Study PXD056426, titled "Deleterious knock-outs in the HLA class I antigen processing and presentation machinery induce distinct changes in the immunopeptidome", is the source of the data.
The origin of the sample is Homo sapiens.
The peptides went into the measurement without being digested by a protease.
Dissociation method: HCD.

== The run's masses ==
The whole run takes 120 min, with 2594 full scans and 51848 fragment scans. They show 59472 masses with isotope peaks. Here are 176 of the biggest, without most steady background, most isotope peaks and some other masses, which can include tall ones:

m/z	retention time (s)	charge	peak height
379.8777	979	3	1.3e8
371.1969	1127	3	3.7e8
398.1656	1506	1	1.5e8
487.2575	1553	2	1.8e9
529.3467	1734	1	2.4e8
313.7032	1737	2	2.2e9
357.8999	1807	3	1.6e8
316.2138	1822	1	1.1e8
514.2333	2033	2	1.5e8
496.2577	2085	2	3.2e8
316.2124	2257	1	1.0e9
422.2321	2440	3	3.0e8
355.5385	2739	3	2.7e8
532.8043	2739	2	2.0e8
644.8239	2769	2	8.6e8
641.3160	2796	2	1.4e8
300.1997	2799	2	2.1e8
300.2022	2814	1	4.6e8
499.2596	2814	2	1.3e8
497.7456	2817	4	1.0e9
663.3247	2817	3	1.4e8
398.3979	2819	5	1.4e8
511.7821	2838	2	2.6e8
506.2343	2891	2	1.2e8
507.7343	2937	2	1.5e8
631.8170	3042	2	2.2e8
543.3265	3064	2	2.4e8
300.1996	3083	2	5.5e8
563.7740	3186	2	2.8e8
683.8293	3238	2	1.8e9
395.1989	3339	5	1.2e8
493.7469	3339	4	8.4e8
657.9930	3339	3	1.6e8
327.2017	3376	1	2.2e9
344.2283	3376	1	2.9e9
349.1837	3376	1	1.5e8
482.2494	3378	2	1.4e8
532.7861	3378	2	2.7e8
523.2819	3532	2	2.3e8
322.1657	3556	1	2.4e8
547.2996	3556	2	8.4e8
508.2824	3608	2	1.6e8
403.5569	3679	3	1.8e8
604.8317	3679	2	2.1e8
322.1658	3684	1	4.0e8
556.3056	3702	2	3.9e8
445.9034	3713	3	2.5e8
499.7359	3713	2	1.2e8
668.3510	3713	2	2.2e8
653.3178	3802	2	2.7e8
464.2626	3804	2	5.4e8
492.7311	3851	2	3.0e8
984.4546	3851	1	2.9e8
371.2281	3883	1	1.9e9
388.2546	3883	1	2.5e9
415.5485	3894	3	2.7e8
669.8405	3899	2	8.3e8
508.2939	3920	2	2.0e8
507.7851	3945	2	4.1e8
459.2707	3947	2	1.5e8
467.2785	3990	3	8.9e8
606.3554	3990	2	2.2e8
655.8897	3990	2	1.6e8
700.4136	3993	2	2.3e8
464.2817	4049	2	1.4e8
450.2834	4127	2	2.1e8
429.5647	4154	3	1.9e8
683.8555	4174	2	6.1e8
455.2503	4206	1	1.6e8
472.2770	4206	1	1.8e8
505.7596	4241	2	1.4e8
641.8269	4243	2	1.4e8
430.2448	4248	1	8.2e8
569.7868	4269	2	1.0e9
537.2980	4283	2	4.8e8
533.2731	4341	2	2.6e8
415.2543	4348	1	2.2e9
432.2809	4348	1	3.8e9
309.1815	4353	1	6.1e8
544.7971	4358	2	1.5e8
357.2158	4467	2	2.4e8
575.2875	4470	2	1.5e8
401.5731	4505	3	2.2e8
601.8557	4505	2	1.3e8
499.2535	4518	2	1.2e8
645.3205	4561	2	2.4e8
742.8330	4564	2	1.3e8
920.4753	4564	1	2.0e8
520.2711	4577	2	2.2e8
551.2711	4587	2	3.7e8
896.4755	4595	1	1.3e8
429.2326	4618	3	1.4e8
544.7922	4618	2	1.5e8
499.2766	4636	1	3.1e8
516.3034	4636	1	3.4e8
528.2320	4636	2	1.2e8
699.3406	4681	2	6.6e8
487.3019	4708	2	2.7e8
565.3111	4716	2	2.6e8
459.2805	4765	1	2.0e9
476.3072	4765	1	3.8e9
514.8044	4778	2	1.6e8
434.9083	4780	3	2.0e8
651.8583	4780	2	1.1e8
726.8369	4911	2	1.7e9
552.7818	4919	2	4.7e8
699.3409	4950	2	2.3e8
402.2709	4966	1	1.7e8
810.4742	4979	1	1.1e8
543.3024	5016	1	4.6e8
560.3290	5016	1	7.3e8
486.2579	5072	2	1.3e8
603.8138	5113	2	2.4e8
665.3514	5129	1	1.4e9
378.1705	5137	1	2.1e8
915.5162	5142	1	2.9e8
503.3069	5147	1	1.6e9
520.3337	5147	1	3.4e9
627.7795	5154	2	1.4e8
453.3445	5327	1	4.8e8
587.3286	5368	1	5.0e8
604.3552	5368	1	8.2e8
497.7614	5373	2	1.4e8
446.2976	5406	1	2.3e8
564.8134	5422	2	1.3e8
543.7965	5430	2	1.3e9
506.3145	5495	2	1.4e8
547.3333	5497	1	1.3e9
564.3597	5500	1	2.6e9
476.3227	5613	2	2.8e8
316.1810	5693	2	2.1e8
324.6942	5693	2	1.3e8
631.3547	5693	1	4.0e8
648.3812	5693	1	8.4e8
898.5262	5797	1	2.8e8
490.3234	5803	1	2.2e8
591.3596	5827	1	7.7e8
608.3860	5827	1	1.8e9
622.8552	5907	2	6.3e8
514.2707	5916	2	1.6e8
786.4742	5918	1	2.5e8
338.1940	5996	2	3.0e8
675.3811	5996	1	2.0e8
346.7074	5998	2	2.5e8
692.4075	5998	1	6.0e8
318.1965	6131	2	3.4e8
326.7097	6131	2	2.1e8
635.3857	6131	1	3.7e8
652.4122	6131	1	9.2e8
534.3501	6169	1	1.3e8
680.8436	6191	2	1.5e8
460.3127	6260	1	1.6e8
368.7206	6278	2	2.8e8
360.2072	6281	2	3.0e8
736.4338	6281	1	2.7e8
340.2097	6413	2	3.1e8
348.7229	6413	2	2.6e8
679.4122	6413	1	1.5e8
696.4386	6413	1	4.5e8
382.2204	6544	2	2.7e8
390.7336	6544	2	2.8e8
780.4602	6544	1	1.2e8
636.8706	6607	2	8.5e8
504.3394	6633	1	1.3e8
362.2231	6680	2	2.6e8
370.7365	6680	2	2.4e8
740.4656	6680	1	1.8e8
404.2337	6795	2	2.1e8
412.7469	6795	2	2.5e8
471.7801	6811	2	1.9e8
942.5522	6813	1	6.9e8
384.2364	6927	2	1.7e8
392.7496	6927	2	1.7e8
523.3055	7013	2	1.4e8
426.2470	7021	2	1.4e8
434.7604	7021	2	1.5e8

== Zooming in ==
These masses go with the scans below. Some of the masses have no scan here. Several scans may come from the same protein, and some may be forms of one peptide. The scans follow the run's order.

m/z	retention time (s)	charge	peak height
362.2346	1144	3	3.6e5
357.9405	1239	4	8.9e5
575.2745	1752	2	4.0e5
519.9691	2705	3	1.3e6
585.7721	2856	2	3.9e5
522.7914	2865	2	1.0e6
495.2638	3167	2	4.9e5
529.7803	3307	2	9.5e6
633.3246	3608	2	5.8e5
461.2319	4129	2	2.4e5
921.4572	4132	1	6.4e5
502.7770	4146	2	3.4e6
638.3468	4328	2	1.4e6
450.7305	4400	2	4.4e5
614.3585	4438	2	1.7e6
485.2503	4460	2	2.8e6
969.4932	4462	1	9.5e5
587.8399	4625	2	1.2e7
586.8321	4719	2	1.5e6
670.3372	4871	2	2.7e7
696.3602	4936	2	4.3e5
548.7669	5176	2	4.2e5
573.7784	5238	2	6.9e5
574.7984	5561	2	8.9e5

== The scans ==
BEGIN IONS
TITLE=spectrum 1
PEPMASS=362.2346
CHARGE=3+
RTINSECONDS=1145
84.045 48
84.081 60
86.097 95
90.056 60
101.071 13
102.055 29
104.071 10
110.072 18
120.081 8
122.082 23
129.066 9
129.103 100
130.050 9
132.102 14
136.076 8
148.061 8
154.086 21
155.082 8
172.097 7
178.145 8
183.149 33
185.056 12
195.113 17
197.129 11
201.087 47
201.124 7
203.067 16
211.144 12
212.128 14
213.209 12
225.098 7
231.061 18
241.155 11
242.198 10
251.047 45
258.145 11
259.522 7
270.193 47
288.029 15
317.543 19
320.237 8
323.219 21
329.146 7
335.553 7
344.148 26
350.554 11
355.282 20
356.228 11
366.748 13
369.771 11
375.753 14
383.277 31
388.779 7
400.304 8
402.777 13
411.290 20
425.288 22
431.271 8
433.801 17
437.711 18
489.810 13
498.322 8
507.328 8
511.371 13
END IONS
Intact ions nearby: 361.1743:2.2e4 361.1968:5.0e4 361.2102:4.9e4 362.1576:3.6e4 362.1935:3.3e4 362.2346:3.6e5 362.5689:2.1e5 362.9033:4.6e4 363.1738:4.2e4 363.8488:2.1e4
Peptide: RLIKKVQEA (prob. 99%)
Matched peaks:
ion	m/z
Imm-E-H2O	84.045
Imm-K-NH3	84.081
Imm-L/I	86.097
y1	90.056
Imm-Q	101.071
Imm-E	102.055
y2-H2O	201.087
a2	242.198
b2	270.193
b5(2+)	320.237
y3-H2O	329.146
a3	355.282
prec-H2O(3+)	356.228
b6(2+)	369.771
b3	383.277
b7-NH3(2+)	425.288
b7(2+)	433.801
b8-NH3(2+)	489.810
b8(2+)	498.322
b4	511.371

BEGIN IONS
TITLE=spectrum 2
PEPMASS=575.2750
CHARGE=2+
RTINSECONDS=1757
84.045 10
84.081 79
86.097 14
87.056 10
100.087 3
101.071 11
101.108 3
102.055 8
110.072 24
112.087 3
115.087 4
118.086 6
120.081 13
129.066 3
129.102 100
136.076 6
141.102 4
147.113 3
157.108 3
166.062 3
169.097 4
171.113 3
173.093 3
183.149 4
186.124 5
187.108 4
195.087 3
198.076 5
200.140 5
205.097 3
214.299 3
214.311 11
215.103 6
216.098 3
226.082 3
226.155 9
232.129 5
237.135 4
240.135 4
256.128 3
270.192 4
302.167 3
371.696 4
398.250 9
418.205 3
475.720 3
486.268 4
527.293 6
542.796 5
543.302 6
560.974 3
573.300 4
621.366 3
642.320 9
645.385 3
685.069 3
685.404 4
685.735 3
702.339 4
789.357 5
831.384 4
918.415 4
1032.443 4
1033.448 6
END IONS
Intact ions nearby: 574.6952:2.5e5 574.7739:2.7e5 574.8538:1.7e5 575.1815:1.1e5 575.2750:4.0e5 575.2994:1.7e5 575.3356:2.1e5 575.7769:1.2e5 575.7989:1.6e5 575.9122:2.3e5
Peptide: RETVSEESNV (prob. 90%)
Matched peaks:
ion	m/z
Imm-E-H2O	84.045
Imm-N	87.056
Imm-E	102.055
Imm-R-NH3	112.087
y1	118.086
y2-NH3	215.103
y2	232.129
b4	486.268
b5	573.300
b6	702.339
b7	831.384
b8	918.415

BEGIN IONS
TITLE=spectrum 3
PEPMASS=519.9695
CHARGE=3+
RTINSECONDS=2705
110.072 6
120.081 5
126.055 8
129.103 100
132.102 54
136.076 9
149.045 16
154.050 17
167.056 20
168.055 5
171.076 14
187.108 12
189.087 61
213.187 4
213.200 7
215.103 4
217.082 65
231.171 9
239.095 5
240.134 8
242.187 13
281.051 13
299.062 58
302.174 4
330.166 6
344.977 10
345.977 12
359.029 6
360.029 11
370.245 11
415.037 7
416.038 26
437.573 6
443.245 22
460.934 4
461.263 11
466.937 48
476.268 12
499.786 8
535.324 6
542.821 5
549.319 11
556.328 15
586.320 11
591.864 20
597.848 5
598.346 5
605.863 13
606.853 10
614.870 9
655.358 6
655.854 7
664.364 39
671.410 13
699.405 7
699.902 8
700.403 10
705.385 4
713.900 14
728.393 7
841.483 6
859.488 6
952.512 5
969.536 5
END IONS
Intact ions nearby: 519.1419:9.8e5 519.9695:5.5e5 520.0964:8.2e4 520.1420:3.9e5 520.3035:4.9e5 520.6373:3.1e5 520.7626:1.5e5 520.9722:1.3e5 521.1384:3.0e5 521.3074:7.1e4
Peptide: SEIKQLKEKQDVL (prob. 99%)
Matched peaks:
ion	m/z
y1	132.102
a2	189.087
b2	217.082
y2	231.171
a3	302.174
b3	330.166
int. IKQ	370.245
b9(2+)	542.821
b5	586.320
b10-H2O(2+)	597.848
b10-H2O(2+) 13C	598.346
y10-H2O(2+)	605.863
b10(2+)	606.853
y10(2+)	614.870
b11-H2O(2+)	655.358
b11-NH3(2+)	655.854
b11(2+)	664.364
y11(2+)	671.410
b6	699.405
b12-NH3(2+)	705.385
b12(2+)	713.900
y7-H2O	841.483
y7	859.488

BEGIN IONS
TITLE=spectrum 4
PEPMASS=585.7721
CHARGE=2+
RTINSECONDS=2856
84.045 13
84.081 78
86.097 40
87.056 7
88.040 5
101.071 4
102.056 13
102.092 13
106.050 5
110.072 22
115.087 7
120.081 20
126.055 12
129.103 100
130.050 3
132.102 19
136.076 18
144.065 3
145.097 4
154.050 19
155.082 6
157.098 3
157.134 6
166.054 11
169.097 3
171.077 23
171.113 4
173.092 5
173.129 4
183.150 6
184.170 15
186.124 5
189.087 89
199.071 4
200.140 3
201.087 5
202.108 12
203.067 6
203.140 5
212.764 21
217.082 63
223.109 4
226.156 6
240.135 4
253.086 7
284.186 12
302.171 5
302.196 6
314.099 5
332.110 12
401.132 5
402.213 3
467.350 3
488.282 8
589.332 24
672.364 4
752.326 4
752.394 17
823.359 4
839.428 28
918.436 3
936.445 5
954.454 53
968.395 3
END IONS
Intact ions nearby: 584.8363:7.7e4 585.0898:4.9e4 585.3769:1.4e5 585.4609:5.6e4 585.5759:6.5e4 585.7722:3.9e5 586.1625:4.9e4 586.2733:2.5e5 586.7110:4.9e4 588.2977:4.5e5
Peptide: SEDSYTREAL (prob. 99%)
Matched peaks:
ion	m/z
Imm-E-H2O	84.045
Imm-L/I	86.097
Imm-D	88.040
Imm-E	102.056
y1	132.102
Imm-Y	136.076
int. EA-CO	173.092
a2	189.087
b2-H2O	199.071
int. EA	201.087
int. DS	203.067
y2	203.140
b2	217.082
b3-H2O	314.099
b3	332.110
b4-H2O	401.132
y4	488.282
y5	589.332
y6	752.394
y7	839.428
y8-H2O	936.445
y8	954.454
b8	968.395

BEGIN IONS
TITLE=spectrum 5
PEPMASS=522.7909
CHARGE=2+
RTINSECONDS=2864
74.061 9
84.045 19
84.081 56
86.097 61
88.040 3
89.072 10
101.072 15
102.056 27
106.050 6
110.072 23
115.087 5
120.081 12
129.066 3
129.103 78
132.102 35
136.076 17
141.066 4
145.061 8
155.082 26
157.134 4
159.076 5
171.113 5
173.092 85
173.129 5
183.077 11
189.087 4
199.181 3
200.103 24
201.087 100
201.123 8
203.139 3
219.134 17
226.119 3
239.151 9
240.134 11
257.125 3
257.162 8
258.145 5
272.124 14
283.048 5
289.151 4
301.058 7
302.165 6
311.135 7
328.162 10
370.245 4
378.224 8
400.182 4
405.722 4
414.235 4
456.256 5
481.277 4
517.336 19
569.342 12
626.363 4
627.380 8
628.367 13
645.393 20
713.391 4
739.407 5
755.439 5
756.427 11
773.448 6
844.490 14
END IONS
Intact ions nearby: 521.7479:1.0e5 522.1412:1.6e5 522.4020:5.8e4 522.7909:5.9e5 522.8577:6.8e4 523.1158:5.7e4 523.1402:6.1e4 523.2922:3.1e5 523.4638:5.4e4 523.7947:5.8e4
Peptide: AEAQQKLGSL (prob. 99%)
Matched peaks:
ion	m/z
Imm-E-H2O	84.045
Imm-K-NH3	84.081
Imm-L/I	86.097
Imm-Q	101.072
Imm-E	102.056
y1	132.102
int. GS	145.061
int. LG	171.113
a2	173.092
b2-H2O	183.077
int. AQ	200.103
b2	201.087
y2-H2O	201.123
y2	219.134
int. QQ	257.125
int. QK	257.162
y3-H2O	258.145
b3	272.124
int. AQQ	328.162
int. QKL	370.245
y7-H2O(2+)	378.224
b4	400.182
y8-NH3(2+)	414.235
int. AQQK	456.256
y5	517.336
y6-H2O	627.380
y6-NH3	628.367
y6	645.393
y7-H2O	755.439
y7-NH3	756.427
y7	773.448
y8	844.490

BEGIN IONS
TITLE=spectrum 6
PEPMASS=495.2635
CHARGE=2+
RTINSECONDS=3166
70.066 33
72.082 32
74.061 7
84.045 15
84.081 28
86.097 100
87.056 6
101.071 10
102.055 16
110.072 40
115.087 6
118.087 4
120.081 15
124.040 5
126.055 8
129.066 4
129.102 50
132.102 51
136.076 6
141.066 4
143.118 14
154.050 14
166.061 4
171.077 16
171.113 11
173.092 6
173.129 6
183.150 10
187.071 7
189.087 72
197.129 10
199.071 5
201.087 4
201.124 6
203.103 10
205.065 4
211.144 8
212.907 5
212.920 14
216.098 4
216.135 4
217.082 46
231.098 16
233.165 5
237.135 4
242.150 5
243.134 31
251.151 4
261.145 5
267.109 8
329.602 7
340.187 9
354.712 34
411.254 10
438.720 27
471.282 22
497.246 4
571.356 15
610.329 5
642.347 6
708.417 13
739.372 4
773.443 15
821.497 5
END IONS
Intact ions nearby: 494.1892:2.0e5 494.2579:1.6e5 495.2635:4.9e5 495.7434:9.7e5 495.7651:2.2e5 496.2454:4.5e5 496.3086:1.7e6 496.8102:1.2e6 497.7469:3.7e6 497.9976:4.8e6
Peptide: SESSKPIEL (prob. 99%)
Matched peaks:
ion	m/z
Imm-P	70.066
Imm-E-H2O	84.045
Imm-K-NH3	84.081
Imm-L/I	86.097
Imm-E	102.055
y1	132.102
a2	189.087
b2-H2O	199.071
b2	217.082
y2-H2O	243.134
y2	261.145
int. PIE	340.187
y4	471.282
y7	773.443

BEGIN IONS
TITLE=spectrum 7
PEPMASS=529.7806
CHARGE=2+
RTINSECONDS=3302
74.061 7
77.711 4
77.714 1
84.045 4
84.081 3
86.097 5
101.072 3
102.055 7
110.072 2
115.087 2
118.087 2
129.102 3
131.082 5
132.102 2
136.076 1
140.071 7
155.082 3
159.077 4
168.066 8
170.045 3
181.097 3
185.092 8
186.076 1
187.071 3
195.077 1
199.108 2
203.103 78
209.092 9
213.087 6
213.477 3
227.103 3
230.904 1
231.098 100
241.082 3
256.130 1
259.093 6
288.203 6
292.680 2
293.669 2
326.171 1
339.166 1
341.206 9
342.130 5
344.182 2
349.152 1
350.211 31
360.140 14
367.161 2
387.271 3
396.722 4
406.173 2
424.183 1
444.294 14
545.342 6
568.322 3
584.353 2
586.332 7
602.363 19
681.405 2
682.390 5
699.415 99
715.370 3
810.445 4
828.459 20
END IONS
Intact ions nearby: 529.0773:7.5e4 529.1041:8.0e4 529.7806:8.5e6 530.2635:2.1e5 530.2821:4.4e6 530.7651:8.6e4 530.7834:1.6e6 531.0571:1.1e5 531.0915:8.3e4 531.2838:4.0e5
Peptide: TEEPGTGVRL (prob. 99%)
Matched peaks:
ion	m/z
a1	74.061
Imm-E-H2O	84.045
Imm-L/I	86.097
Imm-E	102.055
int. GT-CO	131.082
y1	132.102
int. PG	155.082
int. GT	159.077
int. EP-CO	199.108
a2	203.103
int. EP-H2O	209.092
b2-H2O	213.087
int. EP	227.103
b2	231.098
int. EE-H2O	241.082
int. PGT	256.130
int. EE	259.093
y2	288.203
y6-H2O(2+)	292.680
y7-H2O(2+)	341.206
b3-H2O	342.130
y7(2+)	350.211
b3	360.140
y3	387.271
y4	444.294
y5	545.342
int. PGTGVR	568.322
y6-H2O	584.353
y6	602.363
y7-H2O	681.405
y7-NH3	682.390
y7	699.415
y8-H2O	810.445
y8	828.459

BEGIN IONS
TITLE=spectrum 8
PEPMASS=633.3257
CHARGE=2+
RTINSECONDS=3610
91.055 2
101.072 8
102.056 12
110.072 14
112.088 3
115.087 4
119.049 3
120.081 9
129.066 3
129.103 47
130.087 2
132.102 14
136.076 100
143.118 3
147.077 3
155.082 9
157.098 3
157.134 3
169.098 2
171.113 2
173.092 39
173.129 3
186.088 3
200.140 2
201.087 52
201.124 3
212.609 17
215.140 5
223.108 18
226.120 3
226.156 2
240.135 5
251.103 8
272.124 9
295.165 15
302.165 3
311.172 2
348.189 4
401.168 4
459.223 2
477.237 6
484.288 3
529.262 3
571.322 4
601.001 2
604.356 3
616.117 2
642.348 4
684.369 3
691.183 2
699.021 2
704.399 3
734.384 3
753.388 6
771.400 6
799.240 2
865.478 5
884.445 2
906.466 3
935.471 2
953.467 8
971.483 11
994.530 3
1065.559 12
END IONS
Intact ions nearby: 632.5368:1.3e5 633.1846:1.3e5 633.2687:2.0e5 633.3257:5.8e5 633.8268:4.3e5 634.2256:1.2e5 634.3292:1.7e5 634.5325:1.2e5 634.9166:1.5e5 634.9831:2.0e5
Peptide: AEAEKLGGQSYL (prob. 99%)
Matched peaks:
ion	m/z
Imm-Q	101.072
Imm-E	102.056
y1	132.102
Imm-Y	136.076
int. LG-CO	143.118
int. LG	171.113
a2	173.092
int. GQ	186.088
b2	201.087
int. SY-CO	223.108
int. SY	251.103
b3	272.124
y2	295.165
b4	401.168
b10-H2O(2+)	477.237
b5	529.262
b6	642.348
y8	865.478
b9	884.445
b10-H2O	953.467
b10	971.483
y9	994.530
y10	1065.559

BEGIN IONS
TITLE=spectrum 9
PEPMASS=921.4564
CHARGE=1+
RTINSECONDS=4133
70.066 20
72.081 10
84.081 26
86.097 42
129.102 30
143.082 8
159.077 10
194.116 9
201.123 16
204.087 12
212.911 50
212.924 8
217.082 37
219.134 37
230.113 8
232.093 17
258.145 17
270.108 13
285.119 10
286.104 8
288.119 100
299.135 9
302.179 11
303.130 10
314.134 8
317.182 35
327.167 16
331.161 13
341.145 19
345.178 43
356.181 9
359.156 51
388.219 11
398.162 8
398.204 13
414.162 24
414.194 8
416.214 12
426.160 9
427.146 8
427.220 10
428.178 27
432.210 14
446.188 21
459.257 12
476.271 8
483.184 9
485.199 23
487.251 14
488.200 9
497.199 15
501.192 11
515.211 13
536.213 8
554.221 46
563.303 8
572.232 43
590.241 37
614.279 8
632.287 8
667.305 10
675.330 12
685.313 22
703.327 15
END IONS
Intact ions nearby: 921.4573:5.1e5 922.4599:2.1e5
Peptide: SEAASSGISL (prob. 99%)
Matched peaks:
ion	m/z
Imm-L/I	86.097
y2-H2O	201.123
b2	217.082
y2	219.134
int. AAS	230.113
int. SSG	232.093
int. SGI	258.145
b3	288.119
int. ASSG	303.130
a4	331.161
int. SSGI	345.178
b4	359.156
b5-H2O	428.178
b5	446.188
y5	476.271
b6-H2O	515.211
y6	563.303
b7-H2O	572.232
b7	590.241
a8	675.330
b8-H2O	685.313
b8	703.327

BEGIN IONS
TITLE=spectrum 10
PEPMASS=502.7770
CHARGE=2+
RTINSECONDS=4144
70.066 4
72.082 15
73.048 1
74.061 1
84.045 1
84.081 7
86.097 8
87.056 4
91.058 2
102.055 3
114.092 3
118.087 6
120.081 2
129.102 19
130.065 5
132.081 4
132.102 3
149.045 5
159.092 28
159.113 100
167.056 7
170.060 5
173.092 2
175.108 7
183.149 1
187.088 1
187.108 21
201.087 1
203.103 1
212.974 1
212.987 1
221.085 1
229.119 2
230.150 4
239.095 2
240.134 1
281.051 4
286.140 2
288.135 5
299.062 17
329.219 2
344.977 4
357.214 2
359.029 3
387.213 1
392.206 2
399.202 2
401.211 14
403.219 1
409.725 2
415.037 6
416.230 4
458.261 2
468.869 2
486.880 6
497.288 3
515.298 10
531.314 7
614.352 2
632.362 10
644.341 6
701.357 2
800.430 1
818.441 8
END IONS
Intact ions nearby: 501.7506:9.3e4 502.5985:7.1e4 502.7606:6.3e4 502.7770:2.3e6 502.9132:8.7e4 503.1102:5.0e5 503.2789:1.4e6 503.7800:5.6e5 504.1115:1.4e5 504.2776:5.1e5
Peptide: SVWTKVEGV (prob. 99%)
Matched peaks:
ion	m/z
Imm-V	72.082
Imm-T	74.061
Imm-E-H2O	84.045
Imm-K-NH3	84.081
Imm-E	102.055
y1	118.087
Imm-W	159.092
a2	159.113
y2	175.108
b2	187.108
int. VE	229.119
int. TK	230.150
y3-H2O	286.140
int. WT	288.135
int. TKV	329.219
int. KVE	357.214
y7-NH3(2+)	401.211
y4	403.219
y7(2+)	409.725
int. WTK	416.230
int. TKVE	458.261
int. VWTK	515.298
y5	531.314
y6-H2O	614.352
y6	632.362
y7-H2O	800.430
y7	818.441

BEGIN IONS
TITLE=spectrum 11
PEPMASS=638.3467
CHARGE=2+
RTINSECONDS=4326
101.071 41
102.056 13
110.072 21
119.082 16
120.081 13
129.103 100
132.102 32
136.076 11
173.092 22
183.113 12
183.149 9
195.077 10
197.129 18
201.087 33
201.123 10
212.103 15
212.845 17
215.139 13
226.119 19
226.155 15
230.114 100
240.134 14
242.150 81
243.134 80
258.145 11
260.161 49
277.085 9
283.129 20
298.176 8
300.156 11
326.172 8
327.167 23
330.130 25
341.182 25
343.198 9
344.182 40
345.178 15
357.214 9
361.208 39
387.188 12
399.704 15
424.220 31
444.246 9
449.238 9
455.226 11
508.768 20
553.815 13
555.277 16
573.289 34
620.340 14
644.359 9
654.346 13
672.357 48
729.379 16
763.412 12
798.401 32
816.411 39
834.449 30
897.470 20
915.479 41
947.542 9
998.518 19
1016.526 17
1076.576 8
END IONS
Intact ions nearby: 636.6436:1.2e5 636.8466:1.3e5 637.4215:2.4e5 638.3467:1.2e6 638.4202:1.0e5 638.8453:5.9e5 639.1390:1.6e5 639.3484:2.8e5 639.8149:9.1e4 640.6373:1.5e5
Peptide: KEESVVGSVTQL (prob. 99%)
Matched peaks:
ion	m/z
Imm-Q	101.071
Imm-E	102.056
y1	132.102
int. VT-H2O	183.113
int. VT	201.123
int. TQ-H2O	212.103
int. TQ	230.114
b2-H2O	240.134
y2-H2O	242.150
y2-NH3	243.134
b2	258.145
y2	260.161
y3-H2O	343.198
y3-NH3	344.182
int. GSVT	345.178
y3	361.208
b3	387.188
b8-H2O(2+)	399.704
b9-H2O(2+)	449.238
b10(2+)	508.768
b5-H2O	555.277
b5	573.289
a6	644.359
b6-H2O	654.346
b6	672.357
b7	729.379
b8-H2O	798.401
b8	816.411
b9-H2O	897.470
b9	915.479
b10-H2O	998.518
b10	1016.526

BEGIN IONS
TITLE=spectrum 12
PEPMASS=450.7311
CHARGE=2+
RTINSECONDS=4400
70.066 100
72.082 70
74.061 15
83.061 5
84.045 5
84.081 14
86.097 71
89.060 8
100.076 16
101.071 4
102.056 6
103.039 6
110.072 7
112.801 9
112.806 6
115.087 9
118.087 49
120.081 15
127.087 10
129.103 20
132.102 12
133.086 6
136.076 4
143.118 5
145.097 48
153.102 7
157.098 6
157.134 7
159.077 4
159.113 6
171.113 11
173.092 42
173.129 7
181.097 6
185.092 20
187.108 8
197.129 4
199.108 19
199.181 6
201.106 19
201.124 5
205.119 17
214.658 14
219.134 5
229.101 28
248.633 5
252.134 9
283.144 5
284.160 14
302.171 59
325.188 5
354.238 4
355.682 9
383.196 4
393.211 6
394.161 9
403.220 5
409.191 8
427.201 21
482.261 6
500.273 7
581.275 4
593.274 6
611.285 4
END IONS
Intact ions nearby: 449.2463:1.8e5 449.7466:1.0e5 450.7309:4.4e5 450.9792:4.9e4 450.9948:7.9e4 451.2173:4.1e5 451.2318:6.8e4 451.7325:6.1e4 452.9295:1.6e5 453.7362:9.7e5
Peptide: ATPMPTPSV (prob. 99%)
Matched peaks:
ion	m/z
Imm-P	70.066
Imm-V	72.082
Imm-T	74.061
y1-H2O	100.076
y1	118.087
a2	145.097
int. PS-CO	157.098
int. TP-CO	171.113
b2	173.092
int. TP-H2O	181.097
int. PS	185.092
y2-H2O	187.108
int. TP	199.108
int. PM-CO	201.106
y2	205.119
int. PM	229.101
b3-H2O	252.134
y3-H2O	284.160
y3	302.171
int. PTPS	383.196
y4	403.220
int. TPMP	427.201
y5-H2O	482.261
y5	500.273
b6-H2O	581.275
int. PMPTPS	611.285

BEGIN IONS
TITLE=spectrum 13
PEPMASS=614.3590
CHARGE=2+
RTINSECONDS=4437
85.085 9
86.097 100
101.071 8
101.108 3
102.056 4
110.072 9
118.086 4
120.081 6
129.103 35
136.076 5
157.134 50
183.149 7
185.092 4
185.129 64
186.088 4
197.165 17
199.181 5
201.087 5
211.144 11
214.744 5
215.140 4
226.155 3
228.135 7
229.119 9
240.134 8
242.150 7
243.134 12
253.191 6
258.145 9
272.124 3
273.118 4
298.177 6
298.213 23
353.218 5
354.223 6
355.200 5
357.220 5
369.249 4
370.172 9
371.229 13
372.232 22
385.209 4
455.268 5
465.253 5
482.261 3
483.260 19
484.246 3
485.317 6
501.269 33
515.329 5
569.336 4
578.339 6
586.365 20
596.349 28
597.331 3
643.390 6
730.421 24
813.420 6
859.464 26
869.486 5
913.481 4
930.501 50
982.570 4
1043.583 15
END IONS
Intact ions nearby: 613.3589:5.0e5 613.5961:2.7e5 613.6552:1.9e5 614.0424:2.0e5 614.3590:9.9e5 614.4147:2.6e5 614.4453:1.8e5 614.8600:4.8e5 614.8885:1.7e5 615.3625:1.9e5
Peptide: ALIAESQRLQV (prob. 99%)
Matched peaks:
ion	m/z
Imm-L/I	86.097
Imm-Q	101.071
Imm-E	102.056
y1	118.086
a2	157.134
b2	185.129
int. AE	201.087
y2-H2O	228.135
y2-NH3	229.119
int. LQ	242.150
b3	298.213
b4	369.249
y4	515.329
y5	643.390
y6	730.421
y7	859.464
b8	869.486
y8-NH3	913.481
y8	930.501
b9	982.570
y9	1043.583

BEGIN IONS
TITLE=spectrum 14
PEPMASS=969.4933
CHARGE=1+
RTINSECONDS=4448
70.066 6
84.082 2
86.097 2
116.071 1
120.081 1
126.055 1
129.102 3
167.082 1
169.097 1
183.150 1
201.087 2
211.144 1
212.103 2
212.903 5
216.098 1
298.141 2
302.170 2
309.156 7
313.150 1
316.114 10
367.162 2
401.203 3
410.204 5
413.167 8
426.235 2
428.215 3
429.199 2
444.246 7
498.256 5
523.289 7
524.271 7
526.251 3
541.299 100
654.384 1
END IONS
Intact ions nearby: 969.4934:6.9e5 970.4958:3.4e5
Peptide: AEDLPPNTL (prob. 99%)
Matched peaks:
ion	m/z
Imm-P	70.066
Imm-L/I	86.097
int. LP-CO	183.150
b2	201.087
int. LP	211.144
int. PN	212.103
int. NT	216.098
int. PPN	309.156
int. PNT	313.150
b3	316.114
a4	401.203
int. PPNT	410.204
y4-H2O	426.235
b4	429.199
y4	444.246
a5	498.256
y5-H2O	523.289
y5-NH3	524.271
b5	526.251
y5	541.299
y6	654.384

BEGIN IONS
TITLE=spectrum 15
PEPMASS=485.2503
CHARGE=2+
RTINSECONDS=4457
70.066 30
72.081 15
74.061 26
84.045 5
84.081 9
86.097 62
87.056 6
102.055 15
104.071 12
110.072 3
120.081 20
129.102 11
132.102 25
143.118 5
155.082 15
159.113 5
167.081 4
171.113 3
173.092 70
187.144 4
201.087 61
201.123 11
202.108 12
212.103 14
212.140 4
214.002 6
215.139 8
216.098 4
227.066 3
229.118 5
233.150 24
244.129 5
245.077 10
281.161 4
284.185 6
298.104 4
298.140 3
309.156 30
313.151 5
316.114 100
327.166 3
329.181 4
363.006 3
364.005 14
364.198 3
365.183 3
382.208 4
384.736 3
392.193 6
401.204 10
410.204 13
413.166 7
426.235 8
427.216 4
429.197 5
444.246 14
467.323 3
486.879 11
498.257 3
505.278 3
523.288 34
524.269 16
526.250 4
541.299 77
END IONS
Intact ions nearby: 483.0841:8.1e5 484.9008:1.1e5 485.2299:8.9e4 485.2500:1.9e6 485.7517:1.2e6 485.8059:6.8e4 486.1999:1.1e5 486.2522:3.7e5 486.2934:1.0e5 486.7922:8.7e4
The same neutral mass as scan 14, in a different charge state and at about the same time. Recurring here: that scan's b2, b3, b4, b5, y4 and y5.
Peptide: AEDLPPNTL (prob. 99%)
Matched peaks:
ion	m/z
Imm-P	70.066
Imm-T	74.061
Imm-E-H2O	84.045
Imm-L/I	86.097
Imm-N	87.056
Imm-E	102.055
y1	132.102
a2	173.092
b2	201.087
int. DL-CO	201.123
int. PN	212.103
y2-H2O	215.139
int. NT	216.098
int. ED-H2O	227.066
int. DL	229.118
y2	233.150
int. ED	245.077
b3-H2O	298.104
int. PPN	309.156
int. PNT	313.151
b3	316.114
y3-H2O	329.181
a4	401.204
int. PPNT	410.204
y4-H2O	426.235
y4-NH3	427.216
b4	429.197
y4	444.246
a5	498.257
y5-H2O	523.288
y5-NH3	524.269
b5	526.250
y5	541.299

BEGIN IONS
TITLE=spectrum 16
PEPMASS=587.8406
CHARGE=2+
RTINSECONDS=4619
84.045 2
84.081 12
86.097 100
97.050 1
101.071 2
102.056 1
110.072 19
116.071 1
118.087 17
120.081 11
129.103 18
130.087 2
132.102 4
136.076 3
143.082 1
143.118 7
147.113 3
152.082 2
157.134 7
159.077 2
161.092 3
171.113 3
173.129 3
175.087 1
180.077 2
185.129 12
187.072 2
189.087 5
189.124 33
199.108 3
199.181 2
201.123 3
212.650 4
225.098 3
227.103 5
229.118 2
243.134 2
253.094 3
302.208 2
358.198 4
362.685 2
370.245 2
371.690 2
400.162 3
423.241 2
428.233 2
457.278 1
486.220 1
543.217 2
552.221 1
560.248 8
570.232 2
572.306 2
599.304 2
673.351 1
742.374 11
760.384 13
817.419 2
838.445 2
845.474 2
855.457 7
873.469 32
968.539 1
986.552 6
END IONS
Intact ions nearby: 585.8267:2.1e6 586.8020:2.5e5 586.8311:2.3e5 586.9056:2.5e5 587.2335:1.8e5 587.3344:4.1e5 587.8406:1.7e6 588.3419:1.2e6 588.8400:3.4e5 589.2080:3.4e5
Peptide: KQLSDTSIIAV (prob. 99%)
Matched peaks:
ion	m/z
Imm-Q-NH3	84.045
Imm-K-NH3	84.081
Imm-L/I	86.097
Imm-Q	101.071
y1	118.087
int. IA-CO	157.134
int. TS-CO	161.092
y2-H2O	171.113
int. LS-CO	173.129
int. IA	185.129
int. TS	189.087
y2	189.124
int. LS	201.123
y3	302.208
b3	370.245
b7-H2O(2+)	371.690
b8-H2O(2+)	428.233
b4	457.278
b5	572.306
b6	673.351
b7-H2O	742.374
b7	760.384
a8	845.474
b8-H2O	855.457
b8	873.469
b9-H2O	968.539
b9	986.552

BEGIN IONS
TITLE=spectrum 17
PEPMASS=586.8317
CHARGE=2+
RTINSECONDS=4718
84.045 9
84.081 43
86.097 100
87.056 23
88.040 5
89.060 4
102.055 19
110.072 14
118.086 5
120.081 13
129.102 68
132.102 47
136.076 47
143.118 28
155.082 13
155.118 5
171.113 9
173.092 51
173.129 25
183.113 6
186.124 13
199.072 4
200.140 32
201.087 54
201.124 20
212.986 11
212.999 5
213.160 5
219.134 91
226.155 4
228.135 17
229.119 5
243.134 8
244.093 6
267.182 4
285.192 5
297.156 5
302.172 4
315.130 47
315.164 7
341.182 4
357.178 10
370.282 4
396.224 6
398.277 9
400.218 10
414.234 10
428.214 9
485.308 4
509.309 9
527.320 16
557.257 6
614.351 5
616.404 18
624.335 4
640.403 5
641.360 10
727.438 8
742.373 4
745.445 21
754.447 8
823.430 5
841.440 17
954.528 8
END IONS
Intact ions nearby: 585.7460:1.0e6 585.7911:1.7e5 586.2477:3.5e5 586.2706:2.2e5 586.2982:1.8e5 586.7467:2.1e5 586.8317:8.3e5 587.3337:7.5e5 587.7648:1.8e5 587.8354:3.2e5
Peptide: AENLEGKVISL (prob. 99%)
Matched peaks:
ion	m/z
Imm-E-H2O	84.045
Imm-K-NH3	84.081
Imm-L/I	86.097
Imm-N	87.056
Imm-E	102.055
y1	132.102
a2	173.092
int. GK	186.124
int. NL-CO	200.140
b2	201.087
y2-H2O	201.124
int. VI	213.160
y2	219.134
int. NL	228.135
int. LE	243.134
int. EN	244.093
int. GKV	285.192
b3	315.130
int. ENL	357.178
int. GKVI	398.277
a4	400.218
int. EGKV	414.234
b4	428.214
b5	557.257
y6	616.404
y7-H2O	727.438
b7	742.373
y7	745.445
b8-H2O	823.430
b8	841.440
b9	954.528

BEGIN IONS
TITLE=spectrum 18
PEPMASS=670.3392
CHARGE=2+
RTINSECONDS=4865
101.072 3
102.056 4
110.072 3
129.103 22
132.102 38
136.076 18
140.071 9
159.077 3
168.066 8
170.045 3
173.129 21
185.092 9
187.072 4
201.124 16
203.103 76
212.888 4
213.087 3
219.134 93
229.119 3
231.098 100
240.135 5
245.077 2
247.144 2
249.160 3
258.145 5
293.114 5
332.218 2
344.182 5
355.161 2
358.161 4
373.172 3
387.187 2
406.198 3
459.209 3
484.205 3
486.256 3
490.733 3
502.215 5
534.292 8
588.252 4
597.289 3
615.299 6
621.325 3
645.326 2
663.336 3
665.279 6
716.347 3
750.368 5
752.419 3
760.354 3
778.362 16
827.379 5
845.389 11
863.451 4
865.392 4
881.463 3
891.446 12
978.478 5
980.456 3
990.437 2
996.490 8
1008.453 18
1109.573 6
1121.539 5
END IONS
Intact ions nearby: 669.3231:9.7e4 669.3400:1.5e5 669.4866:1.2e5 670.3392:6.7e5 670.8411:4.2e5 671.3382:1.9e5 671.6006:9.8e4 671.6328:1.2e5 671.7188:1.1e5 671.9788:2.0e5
Peptide: TEIDEKEYISL (prob. 99%)
Matched peaks:
ion	m/z
Imm-E	102.056
y1	132.102
Imm-Y	136.076
y2-H2O	201.124
a2	203.103
b2-H2O	213.087
y2	219.134
int. ID	229.119
b2	231.098
int. EK-H2O	240.135
int. DE	245.077
int. EK	258.145
int. EY	293.114
y3	332.218
b3	344.182
int. DEK-H2O	355.161
int. EID	358.161
int. DEK	373.172
int. EKE	387.187
int. EYI	406.198
b4	459.209
int. IDEK	486.256
int. DEKE	502.215
int. KEYI	534.292
b5	588.252
b6	716.347
y6	752.419
b7-H2O	827.379
b7	845.389
y7-H2O	863.451
y7	881.463
y8-H2O	978.478
a8	980.456
b8-H2O	990.437
y8	996.490
b8	1008.453
y9	1109.573
b9	1121.539

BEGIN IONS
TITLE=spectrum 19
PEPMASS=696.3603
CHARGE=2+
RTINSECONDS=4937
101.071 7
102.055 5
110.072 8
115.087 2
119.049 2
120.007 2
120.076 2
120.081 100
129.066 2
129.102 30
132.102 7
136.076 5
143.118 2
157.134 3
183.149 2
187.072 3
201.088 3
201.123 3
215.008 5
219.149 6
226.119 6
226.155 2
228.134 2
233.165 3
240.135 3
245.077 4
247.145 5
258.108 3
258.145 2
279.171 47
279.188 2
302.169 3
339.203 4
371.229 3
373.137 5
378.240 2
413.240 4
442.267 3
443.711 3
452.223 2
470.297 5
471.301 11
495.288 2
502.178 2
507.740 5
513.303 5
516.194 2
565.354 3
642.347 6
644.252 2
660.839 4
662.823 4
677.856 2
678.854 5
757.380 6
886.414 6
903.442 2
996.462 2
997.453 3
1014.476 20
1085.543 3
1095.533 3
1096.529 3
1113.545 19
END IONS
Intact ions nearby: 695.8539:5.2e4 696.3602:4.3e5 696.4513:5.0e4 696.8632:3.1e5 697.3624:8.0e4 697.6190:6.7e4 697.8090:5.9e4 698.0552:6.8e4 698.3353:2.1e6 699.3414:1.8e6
Peptide: KELAAEDEQVFL (prob. 99%)
Matched peaks:
ion	m/z
Imm-Q	101.071
Imm-E	102.055
Imm-F	120.081
y1	132.102
int. AE	201.088
int. VF-CO	219.149
int. QV	228.134
b2-H2O	240.135
int. ED	245.077
int. VF	247.145
int. EQ	258.108
b2	258.145
y2	279.171
b3	371.229
int. DEQ	373.137
y3	378.240
b4	442.267
b8(2+)	443.711
b5-H2O	495.288
int. EDEQ	502.178
b9(2+)	507.740
b5	513.303
b6	642.347
b7	757.380
b8	886.414
b9-H2O	996.462
b9-NH3	997.453
b9	1014.476
a10	1085.543
b10-H2O	1095.533
b10-H2O 13C	1096.529
b10	1113.545

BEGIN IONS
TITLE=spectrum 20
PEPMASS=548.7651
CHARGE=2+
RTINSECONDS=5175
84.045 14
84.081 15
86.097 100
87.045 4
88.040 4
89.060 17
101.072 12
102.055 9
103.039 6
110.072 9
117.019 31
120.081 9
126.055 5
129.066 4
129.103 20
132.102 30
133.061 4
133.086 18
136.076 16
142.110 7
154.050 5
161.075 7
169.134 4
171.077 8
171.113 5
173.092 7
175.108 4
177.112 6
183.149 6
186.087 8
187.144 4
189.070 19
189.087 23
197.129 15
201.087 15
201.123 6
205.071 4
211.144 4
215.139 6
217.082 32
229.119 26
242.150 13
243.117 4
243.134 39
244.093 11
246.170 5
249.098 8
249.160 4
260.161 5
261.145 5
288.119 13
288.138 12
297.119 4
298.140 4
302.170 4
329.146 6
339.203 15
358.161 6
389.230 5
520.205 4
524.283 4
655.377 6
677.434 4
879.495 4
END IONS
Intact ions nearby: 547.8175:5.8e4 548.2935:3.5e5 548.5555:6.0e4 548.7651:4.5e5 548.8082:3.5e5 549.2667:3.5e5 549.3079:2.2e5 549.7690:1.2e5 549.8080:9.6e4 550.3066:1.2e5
Peptide: SEAASYLDQI (prob. 90%)
Matched peaks:
ion	m/z
Imm-E-H2O	84.045
Imm-L/I	86.097
Imm-D	88.040
Imm-Q	101.072
Imm-E	102.055
y1	132.102
Imm-Y	136.076
a2	189.087
b2	217.082
y2-H2O	242.150
y2-NH3	243.134
y2	260.161
b3	288.119
y3-NH3	358.161

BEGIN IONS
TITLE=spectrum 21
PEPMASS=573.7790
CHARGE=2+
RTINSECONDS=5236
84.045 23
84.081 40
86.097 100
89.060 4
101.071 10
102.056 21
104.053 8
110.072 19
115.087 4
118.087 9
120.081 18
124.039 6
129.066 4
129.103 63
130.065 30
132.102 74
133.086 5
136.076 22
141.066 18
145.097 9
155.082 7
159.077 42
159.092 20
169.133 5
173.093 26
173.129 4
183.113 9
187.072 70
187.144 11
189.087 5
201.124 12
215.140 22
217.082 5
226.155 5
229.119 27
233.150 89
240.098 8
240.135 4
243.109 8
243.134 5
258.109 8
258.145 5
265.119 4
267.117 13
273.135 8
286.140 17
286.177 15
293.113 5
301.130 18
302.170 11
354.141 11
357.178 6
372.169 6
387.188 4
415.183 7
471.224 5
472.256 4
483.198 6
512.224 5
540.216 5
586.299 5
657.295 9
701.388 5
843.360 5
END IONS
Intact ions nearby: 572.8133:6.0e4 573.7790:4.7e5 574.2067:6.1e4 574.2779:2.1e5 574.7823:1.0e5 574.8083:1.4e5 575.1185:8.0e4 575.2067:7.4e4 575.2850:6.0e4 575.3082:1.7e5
Peptide: GEVEQNWATL (prob. 99%)
Matched peaks:
ion	m/z
Imm-E-H2O	84.045
Imm-L/I	86.097
Imm-Q	101.071
Imm-E	102.056
y1	132.102
int. AT-CO	145.097
int. AT-H2O	155.082
a2	159.077
Imm-W	159.092
int. AT	173.093
b2	187.072
int. EV-CO	201.124
y2-H2O	215.140
int. EV	229.119
y2	233.150
int. EQ-H2O	240.098
int. QN	243.109
int. EQ	258.109
a3	258.145
int. NW-CO	273.135
b3	286.140
y3-H2O	286.177
int. NW	301.130
int. VEQ	357.178
int. NWA	372.169
a4	387.188
b4	415.183
int. VEQN	471.224
y4-H2O	472.256
y5-H2O	586.299
b7	843.360

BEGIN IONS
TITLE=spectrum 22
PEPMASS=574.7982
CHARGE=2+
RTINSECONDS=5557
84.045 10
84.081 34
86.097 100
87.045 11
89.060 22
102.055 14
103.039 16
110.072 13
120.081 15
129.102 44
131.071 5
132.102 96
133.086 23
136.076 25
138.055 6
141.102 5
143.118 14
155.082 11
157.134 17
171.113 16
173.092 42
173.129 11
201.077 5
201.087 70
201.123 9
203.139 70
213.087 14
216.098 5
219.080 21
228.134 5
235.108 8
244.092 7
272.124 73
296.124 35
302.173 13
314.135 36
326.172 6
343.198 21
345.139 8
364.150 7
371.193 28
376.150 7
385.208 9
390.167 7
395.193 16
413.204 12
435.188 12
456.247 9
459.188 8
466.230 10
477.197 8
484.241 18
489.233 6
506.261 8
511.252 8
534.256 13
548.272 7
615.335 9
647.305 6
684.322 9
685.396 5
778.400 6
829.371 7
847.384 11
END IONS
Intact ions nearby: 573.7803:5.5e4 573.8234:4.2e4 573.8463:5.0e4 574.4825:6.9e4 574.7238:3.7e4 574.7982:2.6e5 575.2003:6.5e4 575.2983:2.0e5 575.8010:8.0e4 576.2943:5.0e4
Peptide: AEAVYPDTVAL (prob. 99%)
Matched peaks:
ion	m/z
Imm-E-H2O	84.045
Imm-L/I	86.097
Imm-E	102.055
y1	132.102
Imm-Y	136.076
int. AV-CO	143.118
int. AV	171.113
a2	173.092
int. TV-CO	173.129
b2	201.087
int. TV	201.123
y2	203.139
int. PD	213.087
b3	272.124
int. PDT-H2O	296.124
int. PDT	314.135
a4	343.198
b4	371.193
int. YPD	376.150
int. PDTV	413.204
int. YPDT	477.197
int. PDTVA	484.241
a5	506.261
b5	534.256
y6	615.335
y7	778.400
b8-H2O	829.371
b8	847.384

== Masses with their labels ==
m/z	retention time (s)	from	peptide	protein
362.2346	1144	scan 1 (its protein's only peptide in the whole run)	RLIKKVQEA	GOLPH3 (rests on one peptide)
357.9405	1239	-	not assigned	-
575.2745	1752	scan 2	RETVSEESNV	EEF2
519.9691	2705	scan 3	SEIKQLKEKQDVL	TRIP11
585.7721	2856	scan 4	SEDSYTREAL	TRIP11
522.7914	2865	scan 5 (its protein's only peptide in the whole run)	AEAQQKLGSL	CDC37L1 (rests on one peptide)
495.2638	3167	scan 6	SESSKPIEL	QSER1
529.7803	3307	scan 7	TEEPGTGVRL	FUZ
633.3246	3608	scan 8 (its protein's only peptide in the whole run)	AEAEKLGGQSYL	GOLGA7 (rests on one peptide)
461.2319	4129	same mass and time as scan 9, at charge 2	SEAASSGISL	SBNO1
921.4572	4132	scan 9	SEAASSGISL	SBNO1
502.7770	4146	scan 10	SVWTKVEGV	SBNO1
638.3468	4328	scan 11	KEESVVGSVTQL	QSER1
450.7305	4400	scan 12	ATPMPTPSV	SBNO1
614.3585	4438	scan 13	ALIAESQRLQV	PHKB
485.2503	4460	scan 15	AEDLPPNTL	SBNO1
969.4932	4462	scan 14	AEDLPPNTL	SBNO1
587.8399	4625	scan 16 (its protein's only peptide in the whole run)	KQLSDTSIIAV	FBXL17 (rests on one peptide)
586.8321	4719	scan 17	AENLEGKVISL	TRIP11
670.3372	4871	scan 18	TEIDEKEYISL	PSME3
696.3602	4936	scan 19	KELAAEDEQVFL	DYNC1LI2
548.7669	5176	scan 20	SEAASYLDQI	PSME3
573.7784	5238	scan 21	GEVEQNWATL	NRF1
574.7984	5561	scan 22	AEAVYPDTVAL	WDR62

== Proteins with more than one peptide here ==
- Scans 3, 4 and 17: 3 peptides of Thyroid receptor-interacting protein 11 (TRIP11, Q15643). These scans cover residues 1393-1405, 1591-1600 and 1709-1719 of its 1979 residues.
- Scans 6 and 11: 2 peptides of Glutamine and serine-rich protein 1 (QSER1, Q2KHR3). These scans cover residues 631-642 and 1312-1320 of its 1735 residues.
- Scans 9, 10, 12, 14 and 15: 4 peptides of Protein strawberry notch homolog 1 (SBNO1, A3KN83). These scans cover residues 34-42, 866-874, 939-948 and 1313-1321 of its 1393 residues.
- Scans 18 and 20: 2 peptides of Proteasome activator complex subunit 3 (PSME3, P61289). These scans cover residues 170-179 and 207-217 of its 254 residues.